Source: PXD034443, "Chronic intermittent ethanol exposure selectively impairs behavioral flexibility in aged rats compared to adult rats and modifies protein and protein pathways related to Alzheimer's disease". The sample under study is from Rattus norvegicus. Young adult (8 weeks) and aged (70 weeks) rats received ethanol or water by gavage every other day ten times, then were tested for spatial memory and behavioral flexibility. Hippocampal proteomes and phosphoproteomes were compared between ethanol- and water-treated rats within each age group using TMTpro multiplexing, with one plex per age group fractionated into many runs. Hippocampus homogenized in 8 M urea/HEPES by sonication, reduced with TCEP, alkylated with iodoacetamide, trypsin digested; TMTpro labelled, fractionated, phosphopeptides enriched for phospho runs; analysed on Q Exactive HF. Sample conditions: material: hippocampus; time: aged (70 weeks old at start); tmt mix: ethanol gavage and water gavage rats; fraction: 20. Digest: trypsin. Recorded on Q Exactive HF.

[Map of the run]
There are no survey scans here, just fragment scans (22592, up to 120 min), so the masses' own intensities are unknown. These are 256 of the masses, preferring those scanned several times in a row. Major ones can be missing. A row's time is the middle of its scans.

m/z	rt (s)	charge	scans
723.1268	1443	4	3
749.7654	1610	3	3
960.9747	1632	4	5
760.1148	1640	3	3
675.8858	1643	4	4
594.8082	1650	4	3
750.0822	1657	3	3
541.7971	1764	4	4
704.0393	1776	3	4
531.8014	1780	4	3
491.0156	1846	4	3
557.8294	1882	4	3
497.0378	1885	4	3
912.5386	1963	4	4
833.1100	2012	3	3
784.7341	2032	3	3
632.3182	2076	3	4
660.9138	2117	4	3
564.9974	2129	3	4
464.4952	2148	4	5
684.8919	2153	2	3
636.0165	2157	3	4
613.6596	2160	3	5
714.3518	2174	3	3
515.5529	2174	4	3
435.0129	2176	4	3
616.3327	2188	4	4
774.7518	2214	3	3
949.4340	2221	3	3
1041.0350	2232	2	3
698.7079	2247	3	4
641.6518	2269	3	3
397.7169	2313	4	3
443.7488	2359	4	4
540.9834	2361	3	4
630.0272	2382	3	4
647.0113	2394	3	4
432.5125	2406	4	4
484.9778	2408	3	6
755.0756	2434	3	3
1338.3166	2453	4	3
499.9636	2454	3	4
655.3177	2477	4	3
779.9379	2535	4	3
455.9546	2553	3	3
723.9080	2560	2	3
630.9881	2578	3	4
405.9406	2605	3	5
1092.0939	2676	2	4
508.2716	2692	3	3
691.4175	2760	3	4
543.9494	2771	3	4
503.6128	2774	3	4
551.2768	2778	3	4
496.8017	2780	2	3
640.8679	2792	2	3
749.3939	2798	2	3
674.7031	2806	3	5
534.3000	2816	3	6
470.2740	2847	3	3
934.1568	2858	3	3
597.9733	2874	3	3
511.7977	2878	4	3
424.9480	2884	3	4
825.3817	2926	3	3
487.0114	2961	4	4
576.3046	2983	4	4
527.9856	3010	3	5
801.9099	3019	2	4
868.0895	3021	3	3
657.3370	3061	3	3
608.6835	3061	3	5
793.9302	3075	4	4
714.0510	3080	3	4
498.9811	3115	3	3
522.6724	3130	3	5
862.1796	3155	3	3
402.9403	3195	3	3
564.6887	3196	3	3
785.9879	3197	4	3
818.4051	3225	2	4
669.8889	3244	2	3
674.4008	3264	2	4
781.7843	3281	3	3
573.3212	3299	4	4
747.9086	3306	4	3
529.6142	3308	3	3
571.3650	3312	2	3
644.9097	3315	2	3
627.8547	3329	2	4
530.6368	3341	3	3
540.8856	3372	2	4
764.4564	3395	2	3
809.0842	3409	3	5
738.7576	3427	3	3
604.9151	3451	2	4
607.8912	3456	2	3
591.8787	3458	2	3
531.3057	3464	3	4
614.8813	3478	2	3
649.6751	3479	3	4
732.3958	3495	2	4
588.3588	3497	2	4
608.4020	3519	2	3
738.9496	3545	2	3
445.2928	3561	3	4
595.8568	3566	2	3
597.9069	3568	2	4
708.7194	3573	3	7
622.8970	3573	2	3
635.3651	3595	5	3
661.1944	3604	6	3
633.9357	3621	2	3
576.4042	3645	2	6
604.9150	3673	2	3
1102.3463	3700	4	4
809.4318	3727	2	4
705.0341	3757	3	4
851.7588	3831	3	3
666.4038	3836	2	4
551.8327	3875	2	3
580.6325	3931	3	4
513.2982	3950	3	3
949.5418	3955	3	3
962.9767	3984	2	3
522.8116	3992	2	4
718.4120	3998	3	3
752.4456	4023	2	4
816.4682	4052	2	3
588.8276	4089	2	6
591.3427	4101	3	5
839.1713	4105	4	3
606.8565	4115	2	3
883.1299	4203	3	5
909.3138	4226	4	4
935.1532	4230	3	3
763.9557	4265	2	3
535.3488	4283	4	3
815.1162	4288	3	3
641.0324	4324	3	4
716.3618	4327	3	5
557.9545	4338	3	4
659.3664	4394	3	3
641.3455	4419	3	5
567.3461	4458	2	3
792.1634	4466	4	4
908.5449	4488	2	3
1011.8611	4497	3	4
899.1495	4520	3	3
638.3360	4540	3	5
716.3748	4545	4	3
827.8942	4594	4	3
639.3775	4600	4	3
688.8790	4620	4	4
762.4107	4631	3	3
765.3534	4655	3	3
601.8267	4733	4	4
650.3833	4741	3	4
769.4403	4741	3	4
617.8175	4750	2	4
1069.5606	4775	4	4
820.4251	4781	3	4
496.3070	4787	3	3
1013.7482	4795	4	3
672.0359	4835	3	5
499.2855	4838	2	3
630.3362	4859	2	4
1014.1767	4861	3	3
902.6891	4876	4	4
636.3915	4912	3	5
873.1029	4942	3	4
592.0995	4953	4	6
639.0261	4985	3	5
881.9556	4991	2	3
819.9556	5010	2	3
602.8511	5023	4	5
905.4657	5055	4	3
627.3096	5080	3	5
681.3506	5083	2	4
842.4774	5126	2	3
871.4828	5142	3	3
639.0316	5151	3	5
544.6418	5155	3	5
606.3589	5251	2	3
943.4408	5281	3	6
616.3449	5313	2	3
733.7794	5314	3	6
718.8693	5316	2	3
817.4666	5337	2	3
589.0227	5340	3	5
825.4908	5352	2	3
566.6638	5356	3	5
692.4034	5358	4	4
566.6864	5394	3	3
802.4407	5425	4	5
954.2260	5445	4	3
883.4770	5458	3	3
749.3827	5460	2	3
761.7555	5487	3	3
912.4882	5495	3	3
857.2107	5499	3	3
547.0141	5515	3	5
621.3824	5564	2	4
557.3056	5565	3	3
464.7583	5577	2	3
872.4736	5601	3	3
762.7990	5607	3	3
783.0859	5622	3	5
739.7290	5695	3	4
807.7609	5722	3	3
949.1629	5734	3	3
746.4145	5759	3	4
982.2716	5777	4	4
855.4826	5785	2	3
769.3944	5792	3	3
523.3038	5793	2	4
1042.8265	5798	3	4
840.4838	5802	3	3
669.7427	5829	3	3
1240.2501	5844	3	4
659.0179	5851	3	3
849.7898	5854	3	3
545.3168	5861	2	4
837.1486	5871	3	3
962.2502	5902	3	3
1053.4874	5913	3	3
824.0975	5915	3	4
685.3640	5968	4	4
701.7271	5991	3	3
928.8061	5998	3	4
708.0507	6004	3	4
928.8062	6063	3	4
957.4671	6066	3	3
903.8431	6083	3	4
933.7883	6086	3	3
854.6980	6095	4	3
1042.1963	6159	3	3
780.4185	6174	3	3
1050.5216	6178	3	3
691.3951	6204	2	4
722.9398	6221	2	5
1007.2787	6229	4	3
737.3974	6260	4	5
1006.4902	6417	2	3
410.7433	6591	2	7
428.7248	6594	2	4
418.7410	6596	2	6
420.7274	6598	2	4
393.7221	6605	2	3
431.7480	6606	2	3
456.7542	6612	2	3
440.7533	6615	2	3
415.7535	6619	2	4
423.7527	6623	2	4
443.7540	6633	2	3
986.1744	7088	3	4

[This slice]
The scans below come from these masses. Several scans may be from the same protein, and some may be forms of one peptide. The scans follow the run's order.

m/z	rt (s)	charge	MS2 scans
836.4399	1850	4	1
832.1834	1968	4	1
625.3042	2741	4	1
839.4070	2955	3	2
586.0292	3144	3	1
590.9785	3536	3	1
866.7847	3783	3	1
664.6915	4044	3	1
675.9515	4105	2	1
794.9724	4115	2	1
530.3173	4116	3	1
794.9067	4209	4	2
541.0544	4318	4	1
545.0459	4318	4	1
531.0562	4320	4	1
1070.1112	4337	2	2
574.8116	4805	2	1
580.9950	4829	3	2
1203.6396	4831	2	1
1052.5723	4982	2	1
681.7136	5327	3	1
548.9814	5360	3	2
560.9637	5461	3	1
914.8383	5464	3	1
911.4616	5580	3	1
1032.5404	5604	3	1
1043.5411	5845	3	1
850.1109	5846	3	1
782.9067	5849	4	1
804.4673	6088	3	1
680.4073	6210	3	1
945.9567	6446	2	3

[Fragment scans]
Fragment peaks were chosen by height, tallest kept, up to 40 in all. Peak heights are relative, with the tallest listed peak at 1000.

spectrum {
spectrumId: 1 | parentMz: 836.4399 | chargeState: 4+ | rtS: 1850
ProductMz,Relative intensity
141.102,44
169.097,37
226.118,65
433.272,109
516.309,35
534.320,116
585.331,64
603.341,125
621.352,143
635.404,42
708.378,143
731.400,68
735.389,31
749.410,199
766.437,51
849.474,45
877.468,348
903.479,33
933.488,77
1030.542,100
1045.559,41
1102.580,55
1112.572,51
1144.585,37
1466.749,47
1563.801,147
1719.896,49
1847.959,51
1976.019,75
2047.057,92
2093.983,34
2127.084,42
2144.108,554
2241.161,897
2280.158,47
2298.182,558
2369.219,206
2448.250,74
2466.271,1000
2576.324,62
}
Annotation: internal PA-CO at 141.102, internal PA at 169.097, internal QP at 226.118, b1 at 433.272, b2-H2O at 516.309, b2 at 534.320, b3-H2O at 603.341, b3 at 621.352, y7 at 708.378, b4-H2O at 731.400, b4 at 749.410, a5 at 849.474, b5 at 877.468, y9 at 933.488, y10 at 1030.542, b7 at 1045.559, b8 at 1102.580, y22-NH3++ at 1112.572, y12 at 1144.585, y15 at 1466.749, y16 at 1563.801, y17 at 1719.896, y18 at 1847.959, y19 at 1976.019, y20 at 2047.057, y21-NH3 at 2127.084, y21 at 2144.108, y22 at 2241.161, y23 at 2298.182, y24 at 2369.219, y25 at 2466.271
Top hit: [TMTpro]-QTSQQPAGPPAQQRPPPQGGPPQPGPGPQR [0.99]
Source protein: Synapsin-1 (Syn1, P09951)

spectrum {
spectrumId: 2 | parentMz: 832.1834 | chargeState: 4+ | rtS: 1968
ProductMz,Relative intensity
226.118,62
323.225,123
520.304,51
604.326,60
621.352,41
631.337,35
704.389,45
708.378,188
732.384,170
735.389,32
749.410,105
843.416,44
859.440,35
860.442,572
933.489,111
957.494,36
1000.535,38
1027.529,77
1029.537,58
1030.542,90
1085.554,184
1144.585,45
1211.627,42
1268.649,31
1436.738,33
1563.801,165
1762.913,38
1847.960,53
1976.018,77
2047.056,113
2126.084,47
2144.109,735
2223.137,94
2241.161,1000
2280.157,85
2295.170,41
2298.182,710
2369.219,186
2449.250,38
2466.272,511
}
Annotation: no ion series assigned
Top hit: unidentified

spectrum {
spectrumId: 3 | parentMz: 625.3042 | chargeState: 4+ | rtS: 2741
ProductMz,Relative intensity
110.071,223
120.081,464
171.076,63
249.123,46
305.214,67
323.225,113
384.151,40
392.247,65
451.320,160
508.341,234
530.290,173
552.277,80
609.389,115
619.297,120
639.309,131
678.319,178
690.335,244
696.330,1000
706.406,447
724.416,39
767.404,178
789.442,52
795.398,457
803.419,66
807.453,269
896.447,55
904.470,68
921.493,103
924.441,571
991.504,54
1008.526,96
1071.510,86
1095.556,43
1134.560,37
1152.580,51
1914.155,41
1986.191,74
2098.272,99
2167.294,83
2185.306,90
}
Annotation: immonium F at 120.081, intact tag at 305.214, b1 at 392.247, y1 at 451.320, y2 at 508.341, b2 at 552.277, y3 at 609.389, b3 at 639.309, b4-H2O at 678.319, b4 at 696.330, y4 at 706.406, a5 at 767.404, y5-H2O at 789.442, b5 at 795.398, y5 at 807.453, a6 at 896.447, y6-NH3 at 904.470, y6 at 921.493, b6 at 924.441, y7-NH3 at 991.504, y7 at 1008.526, b7 at 1071.510, y8 at 1095.556, y9 at 1152.580
Top hit: [TMTpro]-SC[Carbamidomethyl]SGVEFSTSGSSNTD[Dehydrated]TGK[TMTpro] [0.60]; [TMTpro]-SC[Carbamidomethyl]SGVEFSTSGSSNT[Dehydrated]DTGK[TMTpro] [0.30]
The site of the modification is ambiguous.
Source protein: Non-selective voltage-gated ion channel VDAC2 (Vdac2, P81155)

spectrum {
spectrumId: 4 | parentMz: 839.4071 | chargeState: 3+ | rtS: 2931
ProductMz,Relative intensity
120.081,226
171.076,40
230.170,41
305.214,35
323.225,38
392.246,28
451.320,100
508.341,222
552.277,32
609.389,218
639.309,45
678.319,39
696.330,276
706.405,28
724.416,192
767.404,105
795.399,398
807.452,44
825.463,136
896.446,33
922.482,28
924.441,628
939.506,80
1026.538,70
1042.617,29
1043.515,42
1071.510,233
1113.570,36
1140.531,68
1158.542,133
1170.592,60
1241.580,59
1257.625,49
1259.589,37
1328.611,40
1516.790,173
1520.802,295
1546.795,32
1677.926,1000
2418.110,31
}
Annotation: immonium F at 120.081, intact tag at 305.214, b1 at 392.246, y1 at 451.320, y2 at 508.341, b2 at 552.277, y3 at 609.389, b3 at 639.309, b4-H2O at 678.319, b4 at 696.330, y4-H2O at 706.405, y4 at 724.416, a5 at 767.404, b5 at 795.399, y5-H2O at 807.452, y5 at 825.463, a6 at 896.446, y6-NH3 at 922.482, b6 at 924.441, y6 at 939.506, y7 at 1026.538, a7 at 1043.515, b7 at 1071.510, y8 at 1113.570, b8-H2O at 1140.531, b8 at 1158.542, y9 at 1170.592, b9-H2O at 1241.580, y10 at 1257.625, b9 at 1259.589, b10-H2O at 1328.611
Top hit: [TMTpro]-SC[Carbamidomethyl]SGVEFSTSGSSNTDTGK[TMTpro] [0.99]
Source protein: Non-selective voltage-gated ion channel VDAC2 (Vdac2, P81155)

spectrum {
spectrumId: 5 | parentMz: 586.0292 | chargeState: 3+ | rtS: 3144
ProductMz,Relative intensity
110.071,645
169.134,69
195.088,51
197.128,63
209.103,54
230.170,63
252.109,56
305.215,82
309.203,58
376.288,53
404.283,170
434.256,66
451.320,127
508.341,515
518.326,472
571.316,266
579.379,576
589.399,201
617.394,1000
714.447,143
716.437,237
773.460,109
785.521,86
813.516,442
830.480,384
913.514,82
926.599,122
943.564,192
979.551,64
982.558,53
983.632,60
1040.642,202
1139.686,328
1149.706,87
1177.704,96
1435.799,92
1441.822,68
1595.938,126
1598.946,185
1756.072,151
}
Annotation: immonium H at 110.071, internal VP-CO at 169.134, internal GH at 195.088, internal VP at 197.128, internal HA at 209.103, internal GGH at 252.109, intact tag at 305.215, a1 at 376.288, b1 at 404.283, y1 at 451.320, y2 at 508.341, b2 at 518.326, y3 at 579.379, a3 at 589.399, b3 at 617.394, b4 at 714.447, y4 at 716.437, y5 at 773.460, a5 at 785.521, b5 at 813.516, y6 at 830.480, b6 at 926.599, y7 at 943.564, b8 at 1040.642, y9 at 1139.686, a9 at 1149.706, b9 at 1177.704, precursor at 1756.072
Top hit: [TMTpro]-VNVPVIGGHAGK[TMTpro] [0.99]
Source protein: Malate dehydrogenase, mitochondrial (Mdh2, P04636)

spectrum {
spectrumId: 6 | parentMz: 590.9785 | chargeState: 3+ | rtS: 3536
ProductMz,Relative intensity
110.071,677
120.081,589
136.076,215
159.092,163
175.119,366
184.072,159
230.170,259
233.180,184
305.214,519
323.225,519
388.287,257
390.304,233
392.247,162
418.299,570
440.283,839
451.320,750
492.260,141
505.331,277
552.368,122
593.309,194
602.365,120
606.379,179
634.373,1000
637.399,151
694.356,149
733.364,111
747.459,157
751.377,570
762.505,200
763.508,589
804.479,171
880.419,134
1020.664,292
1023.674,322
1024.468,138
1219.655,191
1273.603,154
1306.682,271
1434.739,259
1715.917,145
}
Annotation: y1 at 175.119, intact tag at 305.214, b1 at 392.247, y4 at 492.260, b2 at 505.331, y5 at 593.309, a3 at 606.379, b3 at 634.373, y6 at 694.356, y7-H2O at 733.364, b4 at 747.459, y7 at 751.377, b5 at 804.479, y8 at 880.419, y10 at 1024.468
Top hit: [TMTpro]-SLELGSEGTTSVMR [0.99]
Source protein: 5-azacytidine induced gene 1 (Predicted), isoform CRA_a (Cep131, A6HLA8)

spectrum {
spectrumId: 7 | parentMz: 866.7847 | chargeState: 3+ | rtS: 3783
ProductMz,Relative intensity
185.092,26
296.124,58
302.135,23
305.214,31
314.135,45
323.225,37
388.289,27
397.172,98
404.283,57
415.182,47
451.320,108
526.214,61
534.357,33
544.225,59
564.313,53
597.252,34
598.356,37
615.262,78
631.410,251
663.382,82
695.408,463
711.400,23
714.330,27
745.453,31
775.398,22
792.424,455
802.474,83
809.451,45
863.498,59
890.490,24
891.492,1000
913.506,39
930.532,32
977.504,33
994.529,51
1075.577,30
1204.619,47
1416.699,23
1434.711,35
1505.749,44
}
Annotation: internal PS at 185.092, internal PSE-H2O at 296.124, internal TEA at 302.135, intact tag at 305.214, internal PSE at 314.135, b1 at 404.283, internal PSET at 415.182, y1 at 451.320, y2-CH4SO at 534.357, internal PSETE at 544.225, b2 at 564.313, y2 at 598.356, internal PSETEA at 615.262, y3-CH4SO at 631.410, b3 at 663.382, y3 at 695.408, y4-CH4SO at 745.453, b4 at 792.424, y5-CH4SO at 802.474, y4 at 809.451, a5 at 863.498, b5 at 891.492, y6-CH4SO at 930.532, y6-NH3 at 977.504, y6 at 994.529, b7 at 1075.577, b8 at 1204.619, b10-H2O at 1416.699, b10 at 1434.711, b11 at 1505.749
Top hit: [TMTpro]-VC[Carbamidomethyl]VEVPSETEAVQGNPM[Oxidation]K[TMTpro] [0.98]
Source protein: Sodium channel regulatory subunit beta-3 (Scn3b, Q9JK00)

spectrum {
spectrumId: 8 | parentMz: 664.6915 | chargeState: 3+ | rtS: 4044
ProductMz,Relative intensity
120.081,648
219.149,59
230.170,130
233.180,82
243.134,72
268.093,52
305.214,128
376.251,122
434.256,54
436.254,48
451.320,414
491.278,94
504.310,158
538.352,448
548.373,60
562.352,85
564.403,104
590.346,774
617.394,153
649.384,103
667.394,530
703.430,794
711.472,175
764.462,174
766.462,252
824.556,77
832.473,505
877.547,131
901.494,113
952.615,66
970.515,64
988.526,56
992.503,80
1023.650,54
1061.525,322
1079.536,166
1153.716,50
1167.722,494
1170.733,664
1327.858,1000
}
Annotation: immonium F at 120.081, internal IE at 243.134, intact tag at 305.214, b1 at 434.256, y1 at 451.320, b2 at 491.278, y2 at 538.352, a3 at 562.352, b3 at 590.346, y3-H2O at 649.384, y3 at 667.394, b4 at 703.430, y4 at 766.462, b5 at 832.473, b6 at 992.503, b7-H2O at 1061.525, b7 at 1079.536
Top hit: [TMTpro]-EGVIEC[Carbamidomethyl]SFVQ[Deamidated]SK[TMTpro] [0.99]
Source protein: Malate dehydrogenase, mitochondrial (Mdh2, P04636)

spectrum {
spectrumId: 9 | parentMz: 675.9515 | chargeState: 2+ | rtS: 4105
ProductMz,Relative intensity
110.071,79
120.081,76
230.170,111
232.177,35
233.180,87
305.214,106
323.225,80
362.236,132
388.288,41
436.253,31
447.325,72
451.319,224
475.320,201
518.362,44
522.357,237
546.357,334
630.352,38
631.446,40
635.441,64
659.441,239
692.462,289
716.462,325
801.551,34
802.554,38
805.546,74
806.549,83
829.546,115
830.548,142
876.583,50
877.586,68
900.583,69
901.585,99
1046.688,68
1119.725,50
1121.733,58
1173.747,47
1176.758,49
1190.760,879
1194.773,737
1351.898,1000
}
Annotation: intact tag at 305.214, b1 at 362.236, a2 at 447.325, y1 at 451.319, b2 at 475.320, a3 at 518.362, y2 at 522.357, b3 at 546.357, a4 at 631.446, y3 at 635.441, b4 at 659.441, y4 at 692.462, b5 at 716.462, a6 at 801.551, y5 at 805.546, b6 at 829.546, y6 at 876.583, b7 at 900.583
Top hit: [TMTpro]-GLALGIAK[TMTpro] [0.99]
Source protein: Glutathione synthetase (Gss, P46413)

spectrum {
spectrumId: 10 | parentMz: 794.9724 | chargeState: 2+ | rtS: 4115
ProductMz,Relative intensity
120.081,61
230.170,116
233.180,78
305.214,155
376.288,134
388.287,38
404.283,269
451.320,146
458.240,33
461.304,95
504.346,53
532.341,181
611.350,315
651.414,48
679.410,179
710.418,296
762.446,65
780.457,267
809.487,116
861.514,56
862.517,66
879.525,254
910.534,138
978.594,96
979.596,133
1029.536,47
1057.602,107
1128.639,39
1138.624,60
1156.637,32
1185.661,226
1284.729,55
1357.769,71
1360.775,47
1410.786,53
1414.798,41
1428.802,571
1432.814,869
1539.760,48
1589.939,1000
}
Annotation: immonium F at 120.081, intact tag at 305.214, a1 at 376.288, b1 at 404.283, y1 at 451.320, b2 at 461.304, a3 at 504.346, b3 at 532.341, y2 at 611.350, a4 at 651.414, b4 at 679.410, y3 at 710.418, b5-H2O at 762.446, b5 at 780.457, y4 at 809.487, b6-H2O at 861.514, b6 at 879.525, y5 at 910.534, b7 at 978.594, y6 at 1057.602, y7 at 1128.639, b8 at 1138.624, y8 at 1185.661
Top hit: [TMTpro]-VGAFTVVC[Carbamidomethyl]K[TMTpro] [0.99]
Source protein: Aspartate aminotransferase, mitochondrial (Got2, P00507)

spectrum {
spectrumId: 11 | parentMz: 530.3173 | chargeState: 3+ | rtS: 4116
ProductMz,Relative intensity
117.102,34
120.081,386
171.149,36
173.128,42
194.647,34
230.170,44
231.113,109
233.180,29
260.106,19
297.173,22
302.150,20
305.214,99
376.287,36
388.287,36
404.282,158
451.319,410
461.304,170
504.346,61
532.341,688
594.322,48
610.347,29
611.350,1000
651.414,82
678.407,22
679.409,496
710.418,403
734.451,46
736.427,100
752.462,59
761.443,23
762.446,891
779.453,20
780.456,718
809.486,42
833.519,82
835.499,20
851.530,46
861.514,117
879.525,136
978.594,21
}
Same neutral mass as scan 10, at another charge and at about the same time. Shared peaks include scan 10's b4, b5, b6, b7, y1, y2, y3 and y4.
Annotation: immonium F at 120.081, internal VC[Carbamidomethyl] at 260.106, intact tag at 305.214, a1 at 376.287, b1 at 404.282, y1 at 451.319, b2 at 461.304, a3 at 504.346, b3 at 532.341, y2-NH3 at 594.322, y2 at 611.350, a4 at 651.414, b4 at 679.409, y3 at 710.418, a5 at 752.462, b5-H2O at 762.446, b5 at 780.456, y4 at 809.486, a6 at 851.530, b6-H2O at 861.514, b6 at 879.525, b7 at 978.594
Top hit: [TMTpro]-VGAFTVVC[Carbamidomethyl]K[TMTpro] [0.99]
Source protein: Aspartate aminotransferase, mitochondrial (Got2, P00507)

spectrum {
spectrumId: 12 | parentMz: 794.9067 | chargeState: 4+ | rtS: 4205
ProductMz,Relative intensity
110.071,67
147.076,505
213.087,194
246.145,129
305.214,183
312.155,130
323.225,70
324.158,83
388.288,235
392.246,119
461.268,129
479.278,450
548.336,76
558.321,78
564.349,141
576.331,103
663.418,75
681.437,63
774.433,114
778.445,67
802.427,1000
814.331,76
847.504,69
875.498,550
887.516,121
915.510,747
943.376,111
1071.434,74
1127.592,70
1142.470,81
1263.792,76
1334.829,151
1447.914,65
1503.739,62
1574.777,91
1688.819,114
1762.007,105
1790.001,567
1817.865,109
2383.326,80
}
Annotation: y1 at 147.076, internal PD at 213.087, y2 at 246.145, intact tag at 305.214, internal PDV at 312.155, internal PPE at 324.158, b1 at 392.246, b2-H2O at 461.268, b2 at 479.278, a3 at 548.336, b3-H2O at 558.321, internal MK[TMTpro] at 564.349, b3 at 576.331, internal VMK[TMTpro] at 663.418, a5 at 774.433, internal DVMK[TMTpro] at 778.445, b5 at 802.427, internal PDVMK[TMTpro] at 875.498, a6 at 887.516, b6 at 915.510, b8 at 1127.592, a11 at 1762.007, b11 at 1790.001
Top hit: [TMTpro]-SSPPELPDVMK[TMTpro]PQDSGGSANEQAVQ [0.90]
Source protein: Elongin-B (Elob, P62870)

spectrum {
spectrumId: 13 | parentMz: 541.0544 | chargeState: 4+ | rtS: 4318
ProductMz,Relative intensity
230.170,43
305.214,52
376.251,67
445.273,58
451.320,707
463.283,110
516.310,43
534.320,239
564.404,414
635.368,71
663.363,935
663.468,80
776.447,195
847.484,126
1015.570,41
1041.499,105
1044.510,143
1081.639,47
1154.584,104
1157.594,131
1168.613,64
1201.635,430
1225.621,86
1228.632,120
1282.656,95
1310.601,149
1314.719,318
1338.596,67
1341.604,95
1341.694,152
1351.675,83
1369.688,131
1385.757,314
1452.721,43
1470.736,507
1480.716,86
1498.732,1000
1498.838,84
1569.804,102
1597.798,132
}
Annotation: intact tag at 305.214, b1 at 376.251, b2-H2O at 445.273, y1 at 451.320, b2 at 463.283, b3-H2O at 516.310, b3 at 534.320, y2 at 564.404, a4 at 635.368, b4 at 663.363, y3 at 663.468, b5 at 776.447, b6 at 847.484, b9 at 1168.613, y8 at 1201.635, b10 at 1282.656, y9 at 1314.719, a11 at 1341.694, b11-H2O at 1351.675, b11 at 1369.688, y10 at 1385.757, a12 at 1470.736, b12-H2O at 1480.716, b12 at 1498.732, y11 at 1498.838, a13 at 1569.804, b13 at 1597.798
Top hit: [TMTpro]-ASAELALGENSEVLK[TMTpro] + a sodium ion in place of a proton (+21.982 Da) (site open) [0.90]
Source protein: Aspartate aminotransferase, mitochondrial (Got2, P00507)

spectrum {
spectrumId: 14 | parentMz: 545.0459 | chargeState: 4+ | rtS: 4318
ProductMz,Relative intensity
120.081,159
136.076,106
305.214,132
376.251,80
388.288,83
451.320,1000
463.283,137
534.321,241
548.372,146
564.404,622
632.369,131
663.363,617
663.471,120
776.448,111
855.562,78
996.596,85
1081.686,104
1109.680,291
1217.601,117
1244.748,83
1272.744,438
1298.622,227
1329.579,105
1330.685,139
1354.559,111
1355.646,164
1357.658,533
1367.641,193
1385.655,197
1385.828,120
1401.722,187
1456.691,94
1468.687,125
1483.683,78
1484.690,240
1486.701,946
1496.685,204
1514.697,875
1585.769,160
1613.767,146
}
Compared with scan 13, this peptide measures about 15.97 Da heavier. Shared peaks include that scan's b1, b2, b3, b4, b5, y1, y2 and y3. Moved by the same mass: scan 13's b10 to 1298.622, b11 to 1385.655, b12 to 1514.697, b13 to 1613.767, y8 to 1217.601.
Annotation: intact tag at 305.214, b1 at 376.251, y1 at 451.320, b2 at 463.283, b3 at 534.321, y2 at 564.404, b4 at 663.363, y3 at 663.471, b5 at 776.448, y8 at 1217.601, b10 at 1298.622, y9 at 1330.685, a11 at 1357.658, b11-H2O at 1367.641, b11 at 1385.655, y10 at 1401.722, a12 at 1486.701, b12-H2O at 1496.685, b12 at 1514.697, a13 at 1585.769, b13 at 1613.767
Top hit: [TMTpro]-ASAELALGENSEVLK[TMTpro] with a calcium ion in place of two protons (+37.947 Da); the site is not settled [0.90]
Source protein: Aspartate aminotransferase, mitochondrial (Got2, P00507)

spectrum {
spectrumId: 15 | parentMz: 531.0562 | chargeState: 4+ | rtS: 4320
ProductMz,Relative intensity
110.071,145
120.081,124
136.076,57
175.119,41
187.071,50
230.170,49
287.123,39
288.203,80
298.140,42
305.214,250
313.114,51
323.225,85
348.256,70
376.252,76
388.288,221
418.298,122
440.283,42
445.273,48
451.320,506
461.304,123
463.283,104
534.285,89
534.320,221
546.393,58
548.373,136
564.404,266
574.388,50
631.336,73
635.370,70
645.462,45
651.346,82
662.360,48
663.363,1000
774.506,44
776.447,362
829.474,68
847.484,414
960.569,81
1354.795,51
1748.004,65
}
Annotation: internal GE at 187.071, internal SE[Dehydrated]V at 298.140, intact tag at 305.214, internal NSE[Dehydrated] at 313.114, a1 at 348.256, b1 at 376.252, b2-H2O at 445.273, y1 at 451.320, b2 at 463.283, b3 at 534.320, y2-H2O at 546.393, y2 at 564.404, a4 at 635.370, y3-H2O at 645.462, b4 at 663.363, y4 at 774.506, b5 at 776.447, b6-H2O at 829.474, b6 at 847.484, b7 at 960.569
Top hit: [TMTpro]-ASAELALGENSE[Dehydrated]VLK[TMTpro] [0.30]; [TMTpro]-ASAELALGE[Dehydrated]NSEVLK[TMTpro] [0.25]; [TMTpro]-ASAELALGENS[Dehydrated]EVLK[TMTpro] [0.20]
The site of the modification is ambiguous.
Source protein: Aspartate aminotransferase, mitochondrial (Got2, P00507), if the peptide is right

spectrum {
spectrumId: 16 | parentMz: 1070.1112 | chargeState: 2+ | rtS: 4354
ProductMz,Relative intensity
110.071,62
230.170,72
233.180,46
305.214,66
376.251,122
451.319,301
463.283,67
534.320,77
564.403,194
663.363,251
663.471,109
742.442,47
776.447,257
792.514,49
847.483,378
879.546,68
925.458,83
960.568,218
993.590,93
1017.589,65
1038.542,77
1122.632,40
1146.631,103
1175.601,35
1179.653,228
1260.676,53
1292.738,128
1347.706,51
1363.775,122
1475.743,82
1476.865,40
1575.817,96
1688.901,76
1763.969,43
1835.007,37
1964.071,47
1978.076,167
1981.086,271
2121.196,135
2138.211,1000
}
Against scan 13, the neutral mass is about 21.98 Da lighter. Shared peaks include scan 13's b2, b3, b4, b5, b6, y1, y2 and y3. Moved by the same mass: scan 13's b9 to 1146.631, b10 to 1260.676, b11 to 1347.706, b13 to 1575.817, y8 to 1179.653.
Annotation: intact tag at 305.214, b1 at 376.251, y1 at 451.319, b2 at 463.283, b3 at 534.320, y2 at 564.403, b4 at 663.363, y3 at 663.471, b5 at 776.447, y4 at 792.514, b6 at 847.483, y5 at 879.546, b7 at 960.568, y6 at 993.590, b8 at 1017.589, y7 at 1122.632, b9 at 1146.631, y8 at 1179.653, b10 at 1260.676, y9 at 1292.738, b11 at 1347.706, y10 at 1363.775, y11 at 1476.865, b13 at 1575.817, b14 at 1688.901, y14 at 1763.969
Top hit: [TMTpro]-ASAELALGENSEVLK[TMTpro] [0.99]
Source protein: Aspartate aminotransferase, mitochondrial (Got2, P00507)

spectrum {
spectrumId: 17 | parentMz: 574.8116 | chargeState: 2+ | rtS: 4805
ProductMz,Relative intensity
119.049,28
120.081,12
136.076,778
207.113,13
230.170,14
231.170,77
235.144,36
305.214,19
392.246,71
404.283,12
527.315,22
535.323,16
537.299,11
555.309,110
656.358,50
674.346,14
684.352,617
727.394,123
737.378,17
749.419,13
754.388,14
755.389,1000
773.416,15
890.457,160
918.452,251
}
Annotation: immonium Y at 136.076, y2 at 231.170, intact tag at 305.214, b1 at 392.246, a2 at 527.315, b2-H2O at 537.299, b2 at 555.309, a3 at 656.358, b3 at 684.352, a4 at 727.394, b4-H2O at 737.378, b4 at 755.389, a5 at 890.457, b5 at 918.452
Top hit: [TMTpro]-SYEAYVL [0.95]
Source protein: Sodium/potassium-transporting ATPase subunit beta-1 (Atp1b1, P07340)

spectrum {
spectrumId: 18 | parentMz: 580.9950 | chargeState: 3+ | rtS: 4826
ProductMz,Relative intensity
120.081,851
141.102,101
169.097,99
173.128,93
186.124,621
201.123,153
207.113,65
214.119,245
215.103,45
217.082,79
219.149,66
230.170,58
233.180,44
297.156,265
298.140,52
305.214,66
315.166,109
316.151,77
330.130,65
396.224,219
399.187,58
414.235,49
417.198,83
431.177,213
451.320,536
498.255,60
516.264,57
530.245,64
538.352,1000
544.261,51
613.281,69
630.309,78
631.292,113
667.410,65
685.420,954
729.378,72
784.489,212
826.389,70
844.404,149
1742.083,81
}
Annotation: immonium F at 120.081, internal VT-CO at 173.128, a2 at 186.124, internal VT at 201.123, b2 at 214.119, internal DV at 215.103, internal TD at 217.082, b3-H2O at 297.156, b3-NH3 at 298.140, intact tag at 305.214, b3 at 315.166, internal VTD at 316.151, internal DVD at 330.130, b4-H2O at 396.224, b4 at 414.235, internal TVTD at 417.198, internal TDVD at 431.177, y1 at 451.320, b5-NH3 at 498.255, y2 at 538.352, b6-NH3 at 613.281, b6 at 630.309, y3-H2O at 667.410, y3 at 685.420, b7 at 729.378, y4 at 784.489, b8-H2O at 826.389, b8 at 844.404
Top hit: NVTVTDVDIVFSK[TMTpro] [0.99]
Source protein: Tubulin polymerization-promoting protein (Tppp, D3ZQL7)

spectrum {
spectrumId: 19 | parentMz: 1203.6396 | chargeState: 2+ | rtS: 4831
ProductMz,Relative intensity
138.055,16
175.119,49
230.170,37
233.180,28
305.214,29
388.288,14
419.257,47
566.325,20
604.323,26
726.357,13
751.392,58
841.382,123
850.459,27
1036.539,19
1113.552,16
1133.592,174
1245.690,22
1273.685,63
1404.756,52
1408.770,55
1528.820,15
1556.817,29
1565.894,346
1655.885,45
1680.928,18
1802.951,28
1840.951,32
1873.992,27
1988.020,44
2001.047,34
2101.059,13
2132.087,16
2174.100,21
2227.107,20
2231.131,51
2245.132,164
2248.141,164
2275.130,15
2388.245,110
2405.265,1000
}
Annotation: y1 at 175.119, intact tag at 305.214, b1 at 419.257, b2 at 566.325, y5 at 604.323, b3 at 726.357, y6 at 751.392, b4 at 841.382, y7 at 850.459, y8 at 1036.539, y9 at 1133.592, a5 at 1245.690, b5 at 1273.685, a7 at 1528.820, b7 at 1556.817, y10 at 1565.894, b8 at 1655.885, y11 at 1680.928, b9 at 1802.951, y12 at 1840.951, b10 at 1873.992, y13 at 1988.020
Top hit: [TMTpro]-NFC[Carbamidomethyl]DK[TMTpro]PWVFAQMVR [0.99]
Source protein: Synapsin-1 (Syn1, P09951)

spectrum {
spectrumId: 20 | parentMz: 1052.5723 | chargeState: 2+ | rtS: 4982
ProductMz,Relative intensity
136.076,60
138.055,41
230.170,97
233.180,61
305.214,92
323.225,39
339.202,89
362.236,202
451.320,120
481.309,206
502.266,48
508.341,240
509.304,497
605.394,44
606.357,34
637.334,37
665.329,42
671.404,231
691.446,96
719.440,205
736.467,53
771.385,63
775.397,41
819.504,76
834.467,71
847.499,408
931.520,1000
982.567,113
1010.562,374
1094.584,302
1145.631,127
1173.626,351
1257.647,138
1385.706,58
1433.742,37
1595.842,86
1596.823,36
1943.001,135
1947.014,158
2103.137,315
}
Annotation: immonium Y at 136.076, intact tag at 305.214, internal PLQ at 339.202, b1 at 362.236, y1 at 451.320, a2 at 481.309, internal PLQY at 502.266, y2 at 508.341, b2 at 509.304, b3 at 606.357, internal PLQYY at 665.329, y3 at 671.404, a4 at 691.446, b4 at 719.440, a5 at 819.504, y4 at 834.467, b5 at 847.499, y5 at 931.520, a6 at 982.567, b6 at 1010.562, y6 at 1094.584, a7 at 1145.631, b7 at 1173.626, y7 at 1257.647, y8 at 1385.706, b9 at 1433.742, y10 at 1595.842
Top hit: [TMTpro]-GFPLQYYPYYGK[TMTpro] [0.99]
Source protein: Sodium/potassium-transporting ATPase subunit beta-1 (Atp1b1, P07340)

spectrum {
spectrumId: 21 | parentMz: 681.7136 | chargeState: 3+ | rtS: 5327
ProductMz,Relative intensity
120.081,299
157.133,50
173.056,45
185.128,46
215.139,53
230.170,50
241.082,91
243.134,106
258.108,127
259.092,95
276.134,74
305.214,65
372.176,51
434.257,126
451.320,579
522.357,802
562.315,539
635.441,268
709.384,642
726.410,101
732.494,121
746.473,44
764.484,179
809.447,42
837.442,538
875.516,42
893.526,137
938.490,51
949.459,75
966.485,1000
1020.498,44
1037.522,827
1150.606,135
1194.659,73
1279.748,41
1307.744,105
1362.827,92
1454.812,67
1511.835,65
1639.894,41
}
Annotation: immonium F at 120.081, internal AL-CO at 157.133, internal AL at 185.128, internal LE-CO at 215.139, internal EE-H2O at 241.082, internal LE at 243.134, internal QE at 258.108, internal EE at 259.092, internal QF at 276.134, intact tag at 305.214, internal LEE at 372.176, b1 at 434.257, y1 at 451.320, y2 at 522.357, b2 at 562.315, y3 at 635.441, b3 at 709.384, y4-H2O at 746.473, y4 at 764.484, a4 at 809.447, b4 at 837.442, y5-H2O at 875.516, y5 at 893.526, a5 at 938.490, b5-NH3 at 949.459, b5 at 966.485, b6-NH3 at 1020.498, b6 at 1037.522, b7 at 1150.606
Top hit: [TMTpro]-EQFQEALEELAK[TMTpro] [0.99]
Source protein: Tubulin polymerization-promoting protein (Tppp, D3ZQL7)

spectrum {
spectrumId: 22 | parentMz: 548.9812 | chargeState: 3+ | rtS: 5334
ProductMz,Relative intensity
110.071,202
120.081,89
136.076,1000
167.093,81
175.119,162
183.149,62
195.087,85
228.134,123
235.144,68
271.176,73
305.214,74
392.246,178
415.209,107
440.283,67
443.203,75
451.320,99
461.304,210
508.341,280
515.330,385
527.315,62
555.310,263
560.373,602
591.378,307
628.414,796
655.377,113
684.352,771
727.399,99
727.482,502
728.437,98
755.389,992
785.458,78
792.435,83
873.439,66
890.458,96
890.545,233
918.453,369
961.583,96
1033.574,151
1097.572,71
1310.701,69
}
Against scan 17, this peptide measures about 496.31 Da heavier. Recurring here: that scan's b1, b2, b3, b4 and b5. Moved by the same mass: scan 17's y2 to 727.482 (y6 here).
Annotation: immonium Y at 136.076, y1 at 175.119, internal LN at 228.134, y2-NH3 at 271.176, intact tag at 305.214, b1 at 392.246, internal VLNI at 440.283, y4 at 515.330, a2 at 527.315, b2 at 555.310, y5 at 628.414, b3 at 684.352, a4 at 727.399, y6 at 727.482, b4 at 755.389, a5 at 890.458, y7 at 890.545, b5 at 918.453, y8 at 961.583
Top hit: [TMTpro]-SYEAYVLNIIR [0.99]
Source protein: Sodium/potassium-transporting ATPase subunit beta-1 (Atp1b1, P07340)

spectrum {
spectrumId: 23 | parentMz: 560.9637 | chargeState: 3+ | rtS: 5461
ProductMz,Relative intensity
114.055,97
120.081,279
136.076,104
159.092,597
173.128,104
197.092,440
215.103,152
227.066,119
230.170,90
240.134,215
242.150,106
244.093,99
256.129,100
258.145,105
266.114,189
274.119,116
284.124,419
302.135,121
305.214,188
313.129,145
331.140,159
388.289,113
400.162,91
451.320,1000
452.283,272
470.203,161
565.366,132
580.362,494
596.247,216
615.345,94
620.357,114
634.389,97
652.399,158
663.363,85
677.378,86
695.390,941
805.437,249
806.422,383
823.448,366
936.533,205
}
Annotation: b1 at 114.055, immonium W at 159.092, b2-H2O at 197.092, b2 at 215.103, internal GSI-H2O at 240.134, internal LQ at 242.150, internal QD at 244.093, internal GSI at 258.145, internal SW at 274.119, b3-H2O at 284.124, b3 at 302.135, intact tag at 305.214, internal SWG-H2O at 313.129, internal SWG at 331.140, y1 at 451.320, b4-H2O at 470.203, y2 at 580.362, y3-H2O at 677.378, y3 at 695.390, y4-H2O at 805.437, y4-NH3 at 806.422, y4 at 823.448, y5 at 936.533
Top hit: [Acetyl]-ATSWGSILQDEK[TMTpro] [0.99]
Source protein: Glutathione synthetase (Gss, P46413)

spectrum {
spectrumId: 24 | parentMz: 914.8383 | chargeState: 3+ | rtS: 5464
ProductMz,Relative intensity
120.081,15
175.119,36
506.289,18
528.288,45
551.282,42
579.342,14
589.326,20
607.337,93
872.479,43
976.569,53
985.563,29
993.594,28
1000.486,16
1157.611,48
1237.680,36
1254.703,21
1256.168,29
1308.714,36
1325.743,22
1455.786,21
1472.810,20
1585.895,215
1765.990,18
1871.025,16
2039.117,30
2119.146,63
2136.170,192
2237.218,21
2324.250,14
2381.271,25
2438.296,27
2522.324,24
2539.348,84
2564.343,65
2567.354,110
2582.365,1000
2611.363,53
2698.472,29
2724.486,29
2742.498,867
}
Annotation: immonium F at 120.081, y1 at 175.119, b3 at 506.289, y5 at 528.288, internal PPALGD at 551.282, a4 at 579.342, b4-H2O at 589.326, b4 at 607.337, b7 at 872.479, y9-NH3 at 976.569, b8 at 985.563, y9 at 993.594, b10 at 1157.611, y12-NH3 at 1237.680, y12 at 1254.703, y13-NH3 at 1308.714, y13 at 1325.743, y14-NH3 at 1455.786, y14 at 1472.810, y15 at 1585.895, y18 at 1871.025, y20 at 2039.117, y21-NH3 at 2119.146, y21 at 2136.170, y22 at 2237.218, y23 at 2324.250, y24 at 2381.271, precursor at 2742.498
Top hit: [TMTpro]-GGSTPPALGDLFAGGFPVLRPAGQR [0.99]
Source protein: WAS/WASL-interacting protein family member 3 (Wipf3, Q9Z0G8)

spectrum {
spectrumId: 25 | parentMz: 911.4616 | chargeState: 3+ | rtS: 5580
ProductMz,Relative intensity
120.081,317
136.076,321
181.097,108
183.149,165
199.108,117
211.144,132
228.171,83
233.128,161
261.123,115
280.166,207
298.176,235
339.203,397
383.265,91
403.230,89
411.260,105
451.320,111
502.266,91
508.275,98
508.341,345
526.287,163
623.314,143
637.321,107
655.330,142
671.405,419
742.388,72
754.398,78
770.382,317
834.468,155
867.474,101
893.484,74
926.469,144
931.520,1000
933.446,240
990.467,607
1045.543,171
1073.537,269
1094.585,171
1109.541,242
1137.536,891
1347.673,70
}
Relative to scan 20, the neutral mass is about 628.23 Da heavier. The peaks in common include scan 20's y1, y2, y3, y4, y5 and y6. Shifted by that mass: that scan's b1 to 990.467 (b7 here), b2 to 1137.536 (b8 here), b4 to 1347.673 (b10 here).
Annotation: immonium F at 120.081, immonium Y at 136.076, internal PL-CO at 183.149, internal PL at 211.144, internal YP-CO at 233.128, internal YP at 261.123, internal PLQ at 339.203, y1 at 451.320, internal PLQY at 502.266, y2 at 508.341, b4 at 623.314, y3 at 671.405, a5 at 742.388, b5 at 770.382, y4 at 834.468, b7-CH4SO at 926.469, y5 at 931.520, b6 at 933.446, b7 at 990.467, b8-CH4SO at 1073.537, y6 at 1094.585, a8 at 1109.541, b8 at 1137.536, b10 at 1347.673
Top hit: [TMTpro]-GM[Oxidation]GGFYGFPLQYYPYYGK[TMTpro] [0.99]
Source protein: Sodium/potassium-transporting ATPase subunit beta-1 (Atp1b1, P07340)

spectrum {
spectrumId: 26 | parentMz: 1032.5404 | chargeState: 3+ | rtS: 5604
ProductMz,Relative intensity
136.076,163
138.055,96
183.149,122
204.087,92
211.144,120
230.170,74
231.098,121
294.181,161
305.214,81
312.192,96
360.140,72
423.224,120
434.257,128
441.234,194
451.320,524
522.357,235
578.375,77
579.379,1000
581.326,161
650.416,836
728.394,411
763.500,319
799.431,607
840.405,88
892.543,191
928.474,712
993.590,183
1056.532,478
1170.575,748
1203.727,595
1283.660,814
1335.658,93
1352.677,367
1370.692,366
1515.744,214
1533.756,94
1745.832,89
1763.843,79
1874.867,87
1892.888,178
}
Annotation: immonium Y at 136.076, internal PL-CO at 183.149, internal PL at 211.144, internal TE at 231.098, internal PLT-H2O at 294.181, intact tag at 305.214, internal PLT at 312.192, internal TEE at 360.140, b1 at 434.257, internal EPLT at 441.234, y1 at 451.320, y2 at 522.357, y3 at 579.379, b2 at 581.326, y4 at 650.416, b3 at 728.394, y5 at 763.500, b4 at 799.431, y6 at 892.543, b5 at 928.474, y7 at 993.590, b6 at 1056.532, b7 at 1170.575, y9 at 1203.727, b8 at 1283.660, b9-H2O at 1352.677, b9 at 1370.692, b10-H2O at 1515.744, b10 at 1533.756, b12-H2O at 1745.832, b12 at 1763.843, b13-H2O at 1874.867, b13 at 1892.888
Top hit: [TMTpro]-EFFAEQNLSYTEEPLTEIAGAK[TMTpro] [0.99]
Source protein: Thiopurine S-methyltransferase (Tpmt, Q9Z0T0)

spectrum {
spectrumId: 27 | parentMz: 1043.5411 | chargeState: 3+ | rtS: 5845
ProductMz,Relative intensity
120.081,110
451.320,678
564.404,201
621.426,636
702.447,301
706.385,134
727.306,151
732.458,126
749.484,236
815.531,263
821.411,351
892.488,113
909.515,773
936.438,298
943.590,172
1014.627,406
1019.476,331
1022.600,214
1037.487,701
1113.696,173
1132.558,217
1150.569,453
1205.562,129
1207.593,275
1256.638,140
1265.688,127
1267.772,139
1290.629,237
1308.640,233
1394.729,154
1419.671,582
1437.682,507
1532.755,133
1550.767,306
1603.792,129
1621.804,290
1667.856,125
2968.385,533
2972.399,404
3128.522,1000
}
Annotation: y1 at 451.320, y2 at 564.404, y3 at 621.426, b3 at 706.385, y4-NH3 at 732.458, y4 at 749.484, b4 at 821.411, y5-NH3 at 892.488, y5 at 909.515, b5 at 936.438, b6-H2O at 1019.476, y6 at 1022.600, b6 at 1037.487, b7-H2O at 1132.558, b7 at 1150.569, b8 at 1207.593, y8 at 1265.688, b9-H2O at 1290.629, b9 at 1308.640, y9 at 1394.729, b10-H2O at 1419.671, b10 at 1437.682, b11-H2O at 1532.755, b11 at 1550.767, b12-H2O at 1603.792, b12 at 1621.804
Top hit: [TMTpro]-WNTDN[Deamidated]TLGTEIAIEDQIC[Carbamidomethyl]QGLK[TMTpro] [0.99]
Source protein: Non-selective voltage-gated ion channel VDAC2 (Vdac2, P81155)

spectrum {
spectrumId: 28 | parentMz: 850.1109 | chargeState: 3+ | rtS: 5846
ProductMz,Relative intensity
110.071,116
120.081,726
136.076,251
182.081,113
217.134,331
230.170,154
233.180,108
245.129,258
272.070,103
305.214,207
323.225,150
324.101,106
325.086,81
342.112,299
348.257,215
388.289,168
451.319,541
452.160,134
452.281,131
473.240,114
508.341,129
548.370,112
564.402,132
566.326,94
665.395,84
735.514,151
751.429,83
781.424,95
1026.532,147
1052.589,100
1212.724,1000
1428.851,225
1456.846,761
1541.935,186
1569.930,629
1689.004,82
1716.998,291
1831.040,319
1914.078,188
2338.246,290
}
Annotation: immonium F at 120.081, immonium Y at 136.076, y1 at 182.081, internal PF-CO at 217.134, internal PF at 245.129, intact tag at 305.214, y2-H2O at 324.101, y2 at 342.112, y3-H2O at 452.160, b1 at 452.281, b2 at 566.326, b3 at 665.395, b5 at 1212.724, a7 at 1428.851, b7 at 1456.846, a8 at 1541.935, b8 at 1569.930, a9 at 1689.004, b9 at 1716.998, b10 at 1831.040, b11-H2O at 1914.078
Top hit: [TMTpro]-FNVDK[TMTpro]PFIFNTFQC[Carbamidomethyl]Y [0.99]
Source protein: Proline dehydrogenase (Prodh, F1MAR6)

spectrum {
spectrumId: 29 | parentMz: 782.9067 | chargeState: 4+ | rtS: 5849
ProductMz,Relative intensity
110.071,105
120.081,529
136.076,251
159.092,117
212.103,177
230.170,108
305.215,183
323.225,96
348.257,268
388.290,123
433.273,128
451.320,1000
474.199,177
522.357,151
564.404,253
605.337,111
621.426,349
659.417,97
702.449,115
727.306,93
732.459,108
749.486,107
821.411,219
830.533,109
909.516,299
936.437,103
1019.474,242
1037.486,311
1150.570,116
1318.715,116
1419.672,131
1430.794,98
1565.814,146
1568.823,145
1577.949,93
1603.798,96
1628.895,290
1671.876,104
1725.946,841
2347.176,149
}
The same neutral mass as scan 27, at another charge and at about the same time. Recurring here: scan 27's b5, b6, b7, y1, y2, y3, y4 and y5.
Annotation: immonium W at 159.092, intact tag at 305.215, y1 at 451.320, y2 at 564.404, b2 at 605.337, y3 at 621.426, y4-NH3 at 732.459, y4 at 749.486, b4 at 821.411, y5 at 909.516, b5 at 936.437, b6-H2O at 1019.474, b6 at 1037.486, b7 at 1150.570, b10-H2O at 1419.672, b12-H2O at 1603.798
Top hit: [TMTpro]-WNTDN[Deamidated]TLGTEIAIEDQIC[Carbamidomethyl]QGLK[TMTpro] [0.90]
Source protein: Non-selective voltage-gated ion channel VDAC2 (Vdac2, P81155)

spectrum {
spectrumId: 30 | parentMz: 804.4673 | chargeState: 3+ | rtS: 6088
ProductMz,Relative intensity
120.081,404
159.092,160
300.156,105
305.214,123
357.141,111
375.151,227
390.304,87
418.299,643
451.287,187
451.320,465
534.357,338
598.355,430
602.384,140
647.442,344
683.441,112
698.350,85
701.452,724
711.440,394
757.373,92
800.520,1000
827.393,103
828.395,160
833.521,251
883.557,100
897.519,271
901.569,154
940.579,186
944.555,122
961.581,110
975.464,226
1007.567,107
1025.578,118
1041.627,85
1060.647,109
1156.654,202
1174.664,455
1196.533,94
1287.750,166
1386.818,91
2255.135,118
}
Annotation: immonium W at 159.092, intact tag at 305.214, internal TGTD at 375.151, a1 at 390.304, b1 at 418.299, y1 at 451.320, y2-CH4SO at 534.357, y2 at 598.355, b3 at 602.384, y3-CH4SO at 647.442, b4-H2O at 683.441, b4 at 701.452, y3 at 711.440, b5 at 800.520, y4-CH4SO at 833.521, b6-H2O at 883.557, y4 at 897.519, b6 at 901.569, b7-H2O at 940.579, y5-CH4SO at 961.581, y5 at 1025.578, b8-H2O at 1041.627, y6-CH4SO at 1060.647, b9-H2O at 1156.654, b9 at 1174.664, b10 at 1287.750, b11 at 1386.818
Top hit: [TMTpro]-IPSVVTGTDIVQWLM[Oxidation]K[TMTpro] [0.99]
Source protein: a variant or close relative of Regulator of G-protein signaling 7 (Rgs7, P49803)

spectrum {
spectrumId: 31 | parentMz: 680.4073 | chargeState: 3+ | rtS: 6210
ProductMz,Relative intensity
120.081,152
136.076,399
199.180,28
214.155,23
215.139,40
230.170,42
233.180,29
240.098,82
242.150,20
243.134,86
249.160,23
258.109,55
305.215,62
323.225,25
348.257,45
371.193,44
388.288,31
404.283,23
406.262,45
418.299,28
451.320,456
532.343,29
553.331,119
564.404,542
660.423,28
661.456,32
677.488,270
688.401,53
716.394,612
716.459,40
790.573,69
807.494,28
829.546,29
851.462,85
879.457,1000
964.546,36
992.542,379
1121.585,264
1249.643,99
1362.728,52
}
Annotation: immonium F at 120.081, immonium Y at 136.076, internal QL-CO at 214.155, internal LE-CO at 215.139, internal EQ-H2O at 240.098, internal QL at 242.150, internal LE at 243.134, internal EQ at 258.109, intact tag at 305.215, internal LEQ at 371.193, b1 at 406.262, y1 at 451.320, b2 at 553.331, y2 at 564.404, y3 at 677.488, a3 at 688.401, b3 at 716.394, y4 at 790.573, a4 at 851.462, b4 at 879.457, a5 at 964.546, b5 at 992.542, b6 at 1121.585, b7 at 1249.643, b8 at 1362.728
Top hit: [TMTpro]-TFYYLEQLILK[TMTpro] [0.99]
Source protein: 60S ribosomal export protein NMD3 (Nmd3, F6PUQ7)

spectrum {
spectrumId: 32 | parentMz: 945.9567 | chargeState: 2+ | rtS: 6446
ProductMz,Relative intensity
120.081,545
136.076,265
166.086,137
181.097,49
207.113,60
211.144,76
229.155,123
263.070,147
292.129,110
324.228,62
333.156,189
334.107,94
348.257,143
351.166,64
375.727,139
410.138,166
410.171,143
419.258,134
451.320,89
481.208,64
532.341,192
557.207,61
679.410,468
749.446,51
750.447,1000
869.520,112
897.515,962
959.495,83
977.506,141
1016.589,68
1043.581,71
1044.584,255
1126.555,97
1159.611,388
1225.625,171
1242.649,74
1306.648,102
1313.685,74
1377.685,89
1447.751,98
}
Annotation: immonium F at 120.081, immonium Y at 136.076, y1 at 166.086, internal DM[Oxidation] at 263.070, internal YQ at 292.129, y3-H2O at 333.156, internal DM[Oxidation]A at 334.107, y3 at 351.166, internal FDM[Oxidation] at 410.138, internal FFD at 410.171, b1 at 419.258, internal AFFD at 481.208, b2 at 532.341, internal FFDM[Oxidation] at 557.207, b3 at 679.410, b4 at 750.447, a5 at 869.520, b5 at 897.515, a6 at 1016.589, b6 at 1044.584, b7 at 1159.611, b8-CH4SO at 1242.649, b8 at 1306.648, b9-CH4SO at 1313.685, b9 at 1377.685
Top hit: [TMTpro]-NLFAFFDM[Oxidation]AYQGF [0.99]
Source protein: Aspartate aminotransferase, mitochondrial (Got2, P00507)

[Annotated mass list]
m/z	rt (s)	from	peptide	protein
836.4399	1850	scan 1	[TMTpro]-QTSQQPAGPPAQQRPPPQGGPPQPGPGPQR	Syn1
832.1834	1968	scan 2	not assigned	-
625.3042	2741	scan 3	[TMTpro]-SC[Carbamidomethyl]SGVEFSTSGSSNTD[Dehydrated]TGK[TMTpro] (site uncertain)	Vdac2
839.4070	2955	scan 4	[TMTpro]-SC[Carbamidomethyl]SGVEFSTSGSSNTDTGK[TMTpro]	Vdac2
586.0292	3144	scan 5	[TMTpro]-VNVPVIGGHAGK[TMTpro]	Mdh2
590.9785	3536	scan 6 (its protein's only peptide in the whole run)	[TMTpro]-SLELGSEGTTSVMR	Cep131 (rests on one peptide)
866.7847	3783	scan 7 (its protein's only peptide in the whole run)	[TMTpro]-VC[Carbamidomethyl]VEVPSETEAVQGNPM[Oxidation]K[TMTpro]	Scn3b (rests on one peptide)
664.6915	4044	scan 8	[TMTpro]-EGVIEC[Carbamidomethyl]SFVQ[Deamidated]SK[TMTpro]	Mdh2
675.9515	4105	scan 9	[TMTpro]-GLALGIAK[TMTpro]	Gss
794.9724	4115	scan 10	[TMTpro]-VGAFTVVC[Carbamidomethyl]K[TMTpro]	Got2
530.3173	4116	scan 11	[TMTpro]-VGAFTVVC[Carbamidomethyl]K[TMTpro]	Got2
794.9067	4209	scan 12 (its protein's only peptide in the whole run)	[TMTpro]-SSPPELPDVMK[TMTpro]PQDSGGSANEQAVQ	Elob (rests on one peptide)
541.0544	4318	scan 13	[TMTpro]-ASAELALGENSEVLK[TMTpro] with a sodium ion in place of a proton (+21.982 Da) (unlocalised)	Got2
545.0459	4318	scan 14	[TMTpro]-ASAELALGENSEVLK[TMTpro] + a calcium ion in place of two protons (+37.947 Da) (site open)	Got2
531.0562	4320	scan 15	[TMTpro]-ASAELALGENSE[Dehydrated]VLK[TMTpro] (only a guess)	Got2, if the peptide is right
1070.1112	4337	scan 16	[TMTpro]-ASAELALGENSEVLK[TMTpro]	Got2
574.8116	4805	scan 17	[TMTpro]-SYEAYVL	Atp1b1
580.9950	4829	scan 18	NVTVTDVDIVFSK[TMTpro]	Tppp
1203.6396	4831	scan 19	[TMTpro]-NFC[Carbamidomethyl]DK[TMTpro]PWVFAQMVR	Syn1
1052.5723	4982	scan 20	[TMTpro]-GFPLQYYPYYGK[TMTpro]	Atp1b1
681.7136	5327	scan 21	[TMTpro]-EQFQEALEELAK[TMTpro]	Tppp
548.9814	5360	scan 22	[TMTpro]-SYEAYVLNIIR	Atp1b1
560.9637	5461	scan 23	[Acetyl]-ATSWGSILQDEK[TMTpro]	Gss
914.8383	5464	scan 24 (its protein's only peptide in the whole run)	[TMTpro]-GGSTPPALGDLFAGGFPVLRPAGQR	Wipf3 (rests on one peptide)
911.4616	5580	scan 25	[TMTpro]-GM[Oxidation]GGFYGFPLQYYPYYGK[TMTpro]	Atp1b1
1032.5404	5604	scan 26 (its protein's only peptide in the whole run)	[TMTpro]-EFFAEQNLSYTEEPLTEIAGAK[TMTpro]	Tpmt (rests on one peptide)
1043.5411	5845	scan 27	[TMTpro]-WNTDN[Deamidated]TLGTEIAIEDQIC[Carbamidomethyl]QGLK[TMTpro]	Vdac2
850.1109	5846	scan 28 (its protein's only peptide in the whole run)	[TMTpro]-FNVDK[TMTpro]PFIFNTFQC[Carbamidomethyl]Y	Prodh (rests on one peptide)
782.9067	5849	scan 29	[TMTpro]-WNTDN[Deamidated]TLGTEIAIEDQIC[Carbamidomethyl]QGLK[TMTpro]	Vdac2
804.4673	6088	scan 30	[TMTpro]-IPSVVTGTDIVQWLM[Oxidation]K[TMTpro]	a variant or close relative of Rgs7
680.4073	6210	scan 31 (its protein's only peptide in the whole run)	[TMTpro]-TFYYLEQLILK[TMTpro]	Nmd3 (rests on one peptide)
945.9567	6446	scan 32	[TMTpro]-NLFAFFDM[Oxidation]AYQGF	Got2

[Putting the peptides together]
- Scans 1 and 19: 2 peptides of Synapsin-1 (Syn1, P09951). These scans cover residues 221-234 and 445-474 of its 704 residues.
- Scans 3, 4, 27 and 29: 2 peptides of Non-selective voltage-gated ion channel VDAC2 (Vdac2, P81155). These scans cover residues 47-65 and 87-108 of its 295 residues.
- Scans 5 and 8: 2 peptides of Malate dehydrogenase, mitochondrial (Mdh2, P04636). These scans cover residues 192-203 and 270-281 of its 338 residues.
- Scans 9 and 23: 2 peptides of Glutathione synthetase (Gss, P46413). These scans cover residues 2-13 and 187-194 of its 474 residues.
- Scans 10, 11, 13, 14, 16 and 32: 3 peptides of Aspartate aminotransferase, mitochondrial (Got2, P00507). These scans cover residues 108-122, 237-249 and 288-296 of its 430 residues. Scan 15 may belong here too.
- Scans 17, 20, 22 and 25: 4 peptides of Sodium/potassium-transporting ATPase subunit beta-1 (Atp1b1, P07340). These scans cover residues 97-107 and 232-249 of its 304 residues.
- Scans 18 and 21: 2 peptides of Tubulin polymerization-promoting protein (Tppp, D3ZQL7). These scans cover residues 89-101 and 113-124 of its 218 residues.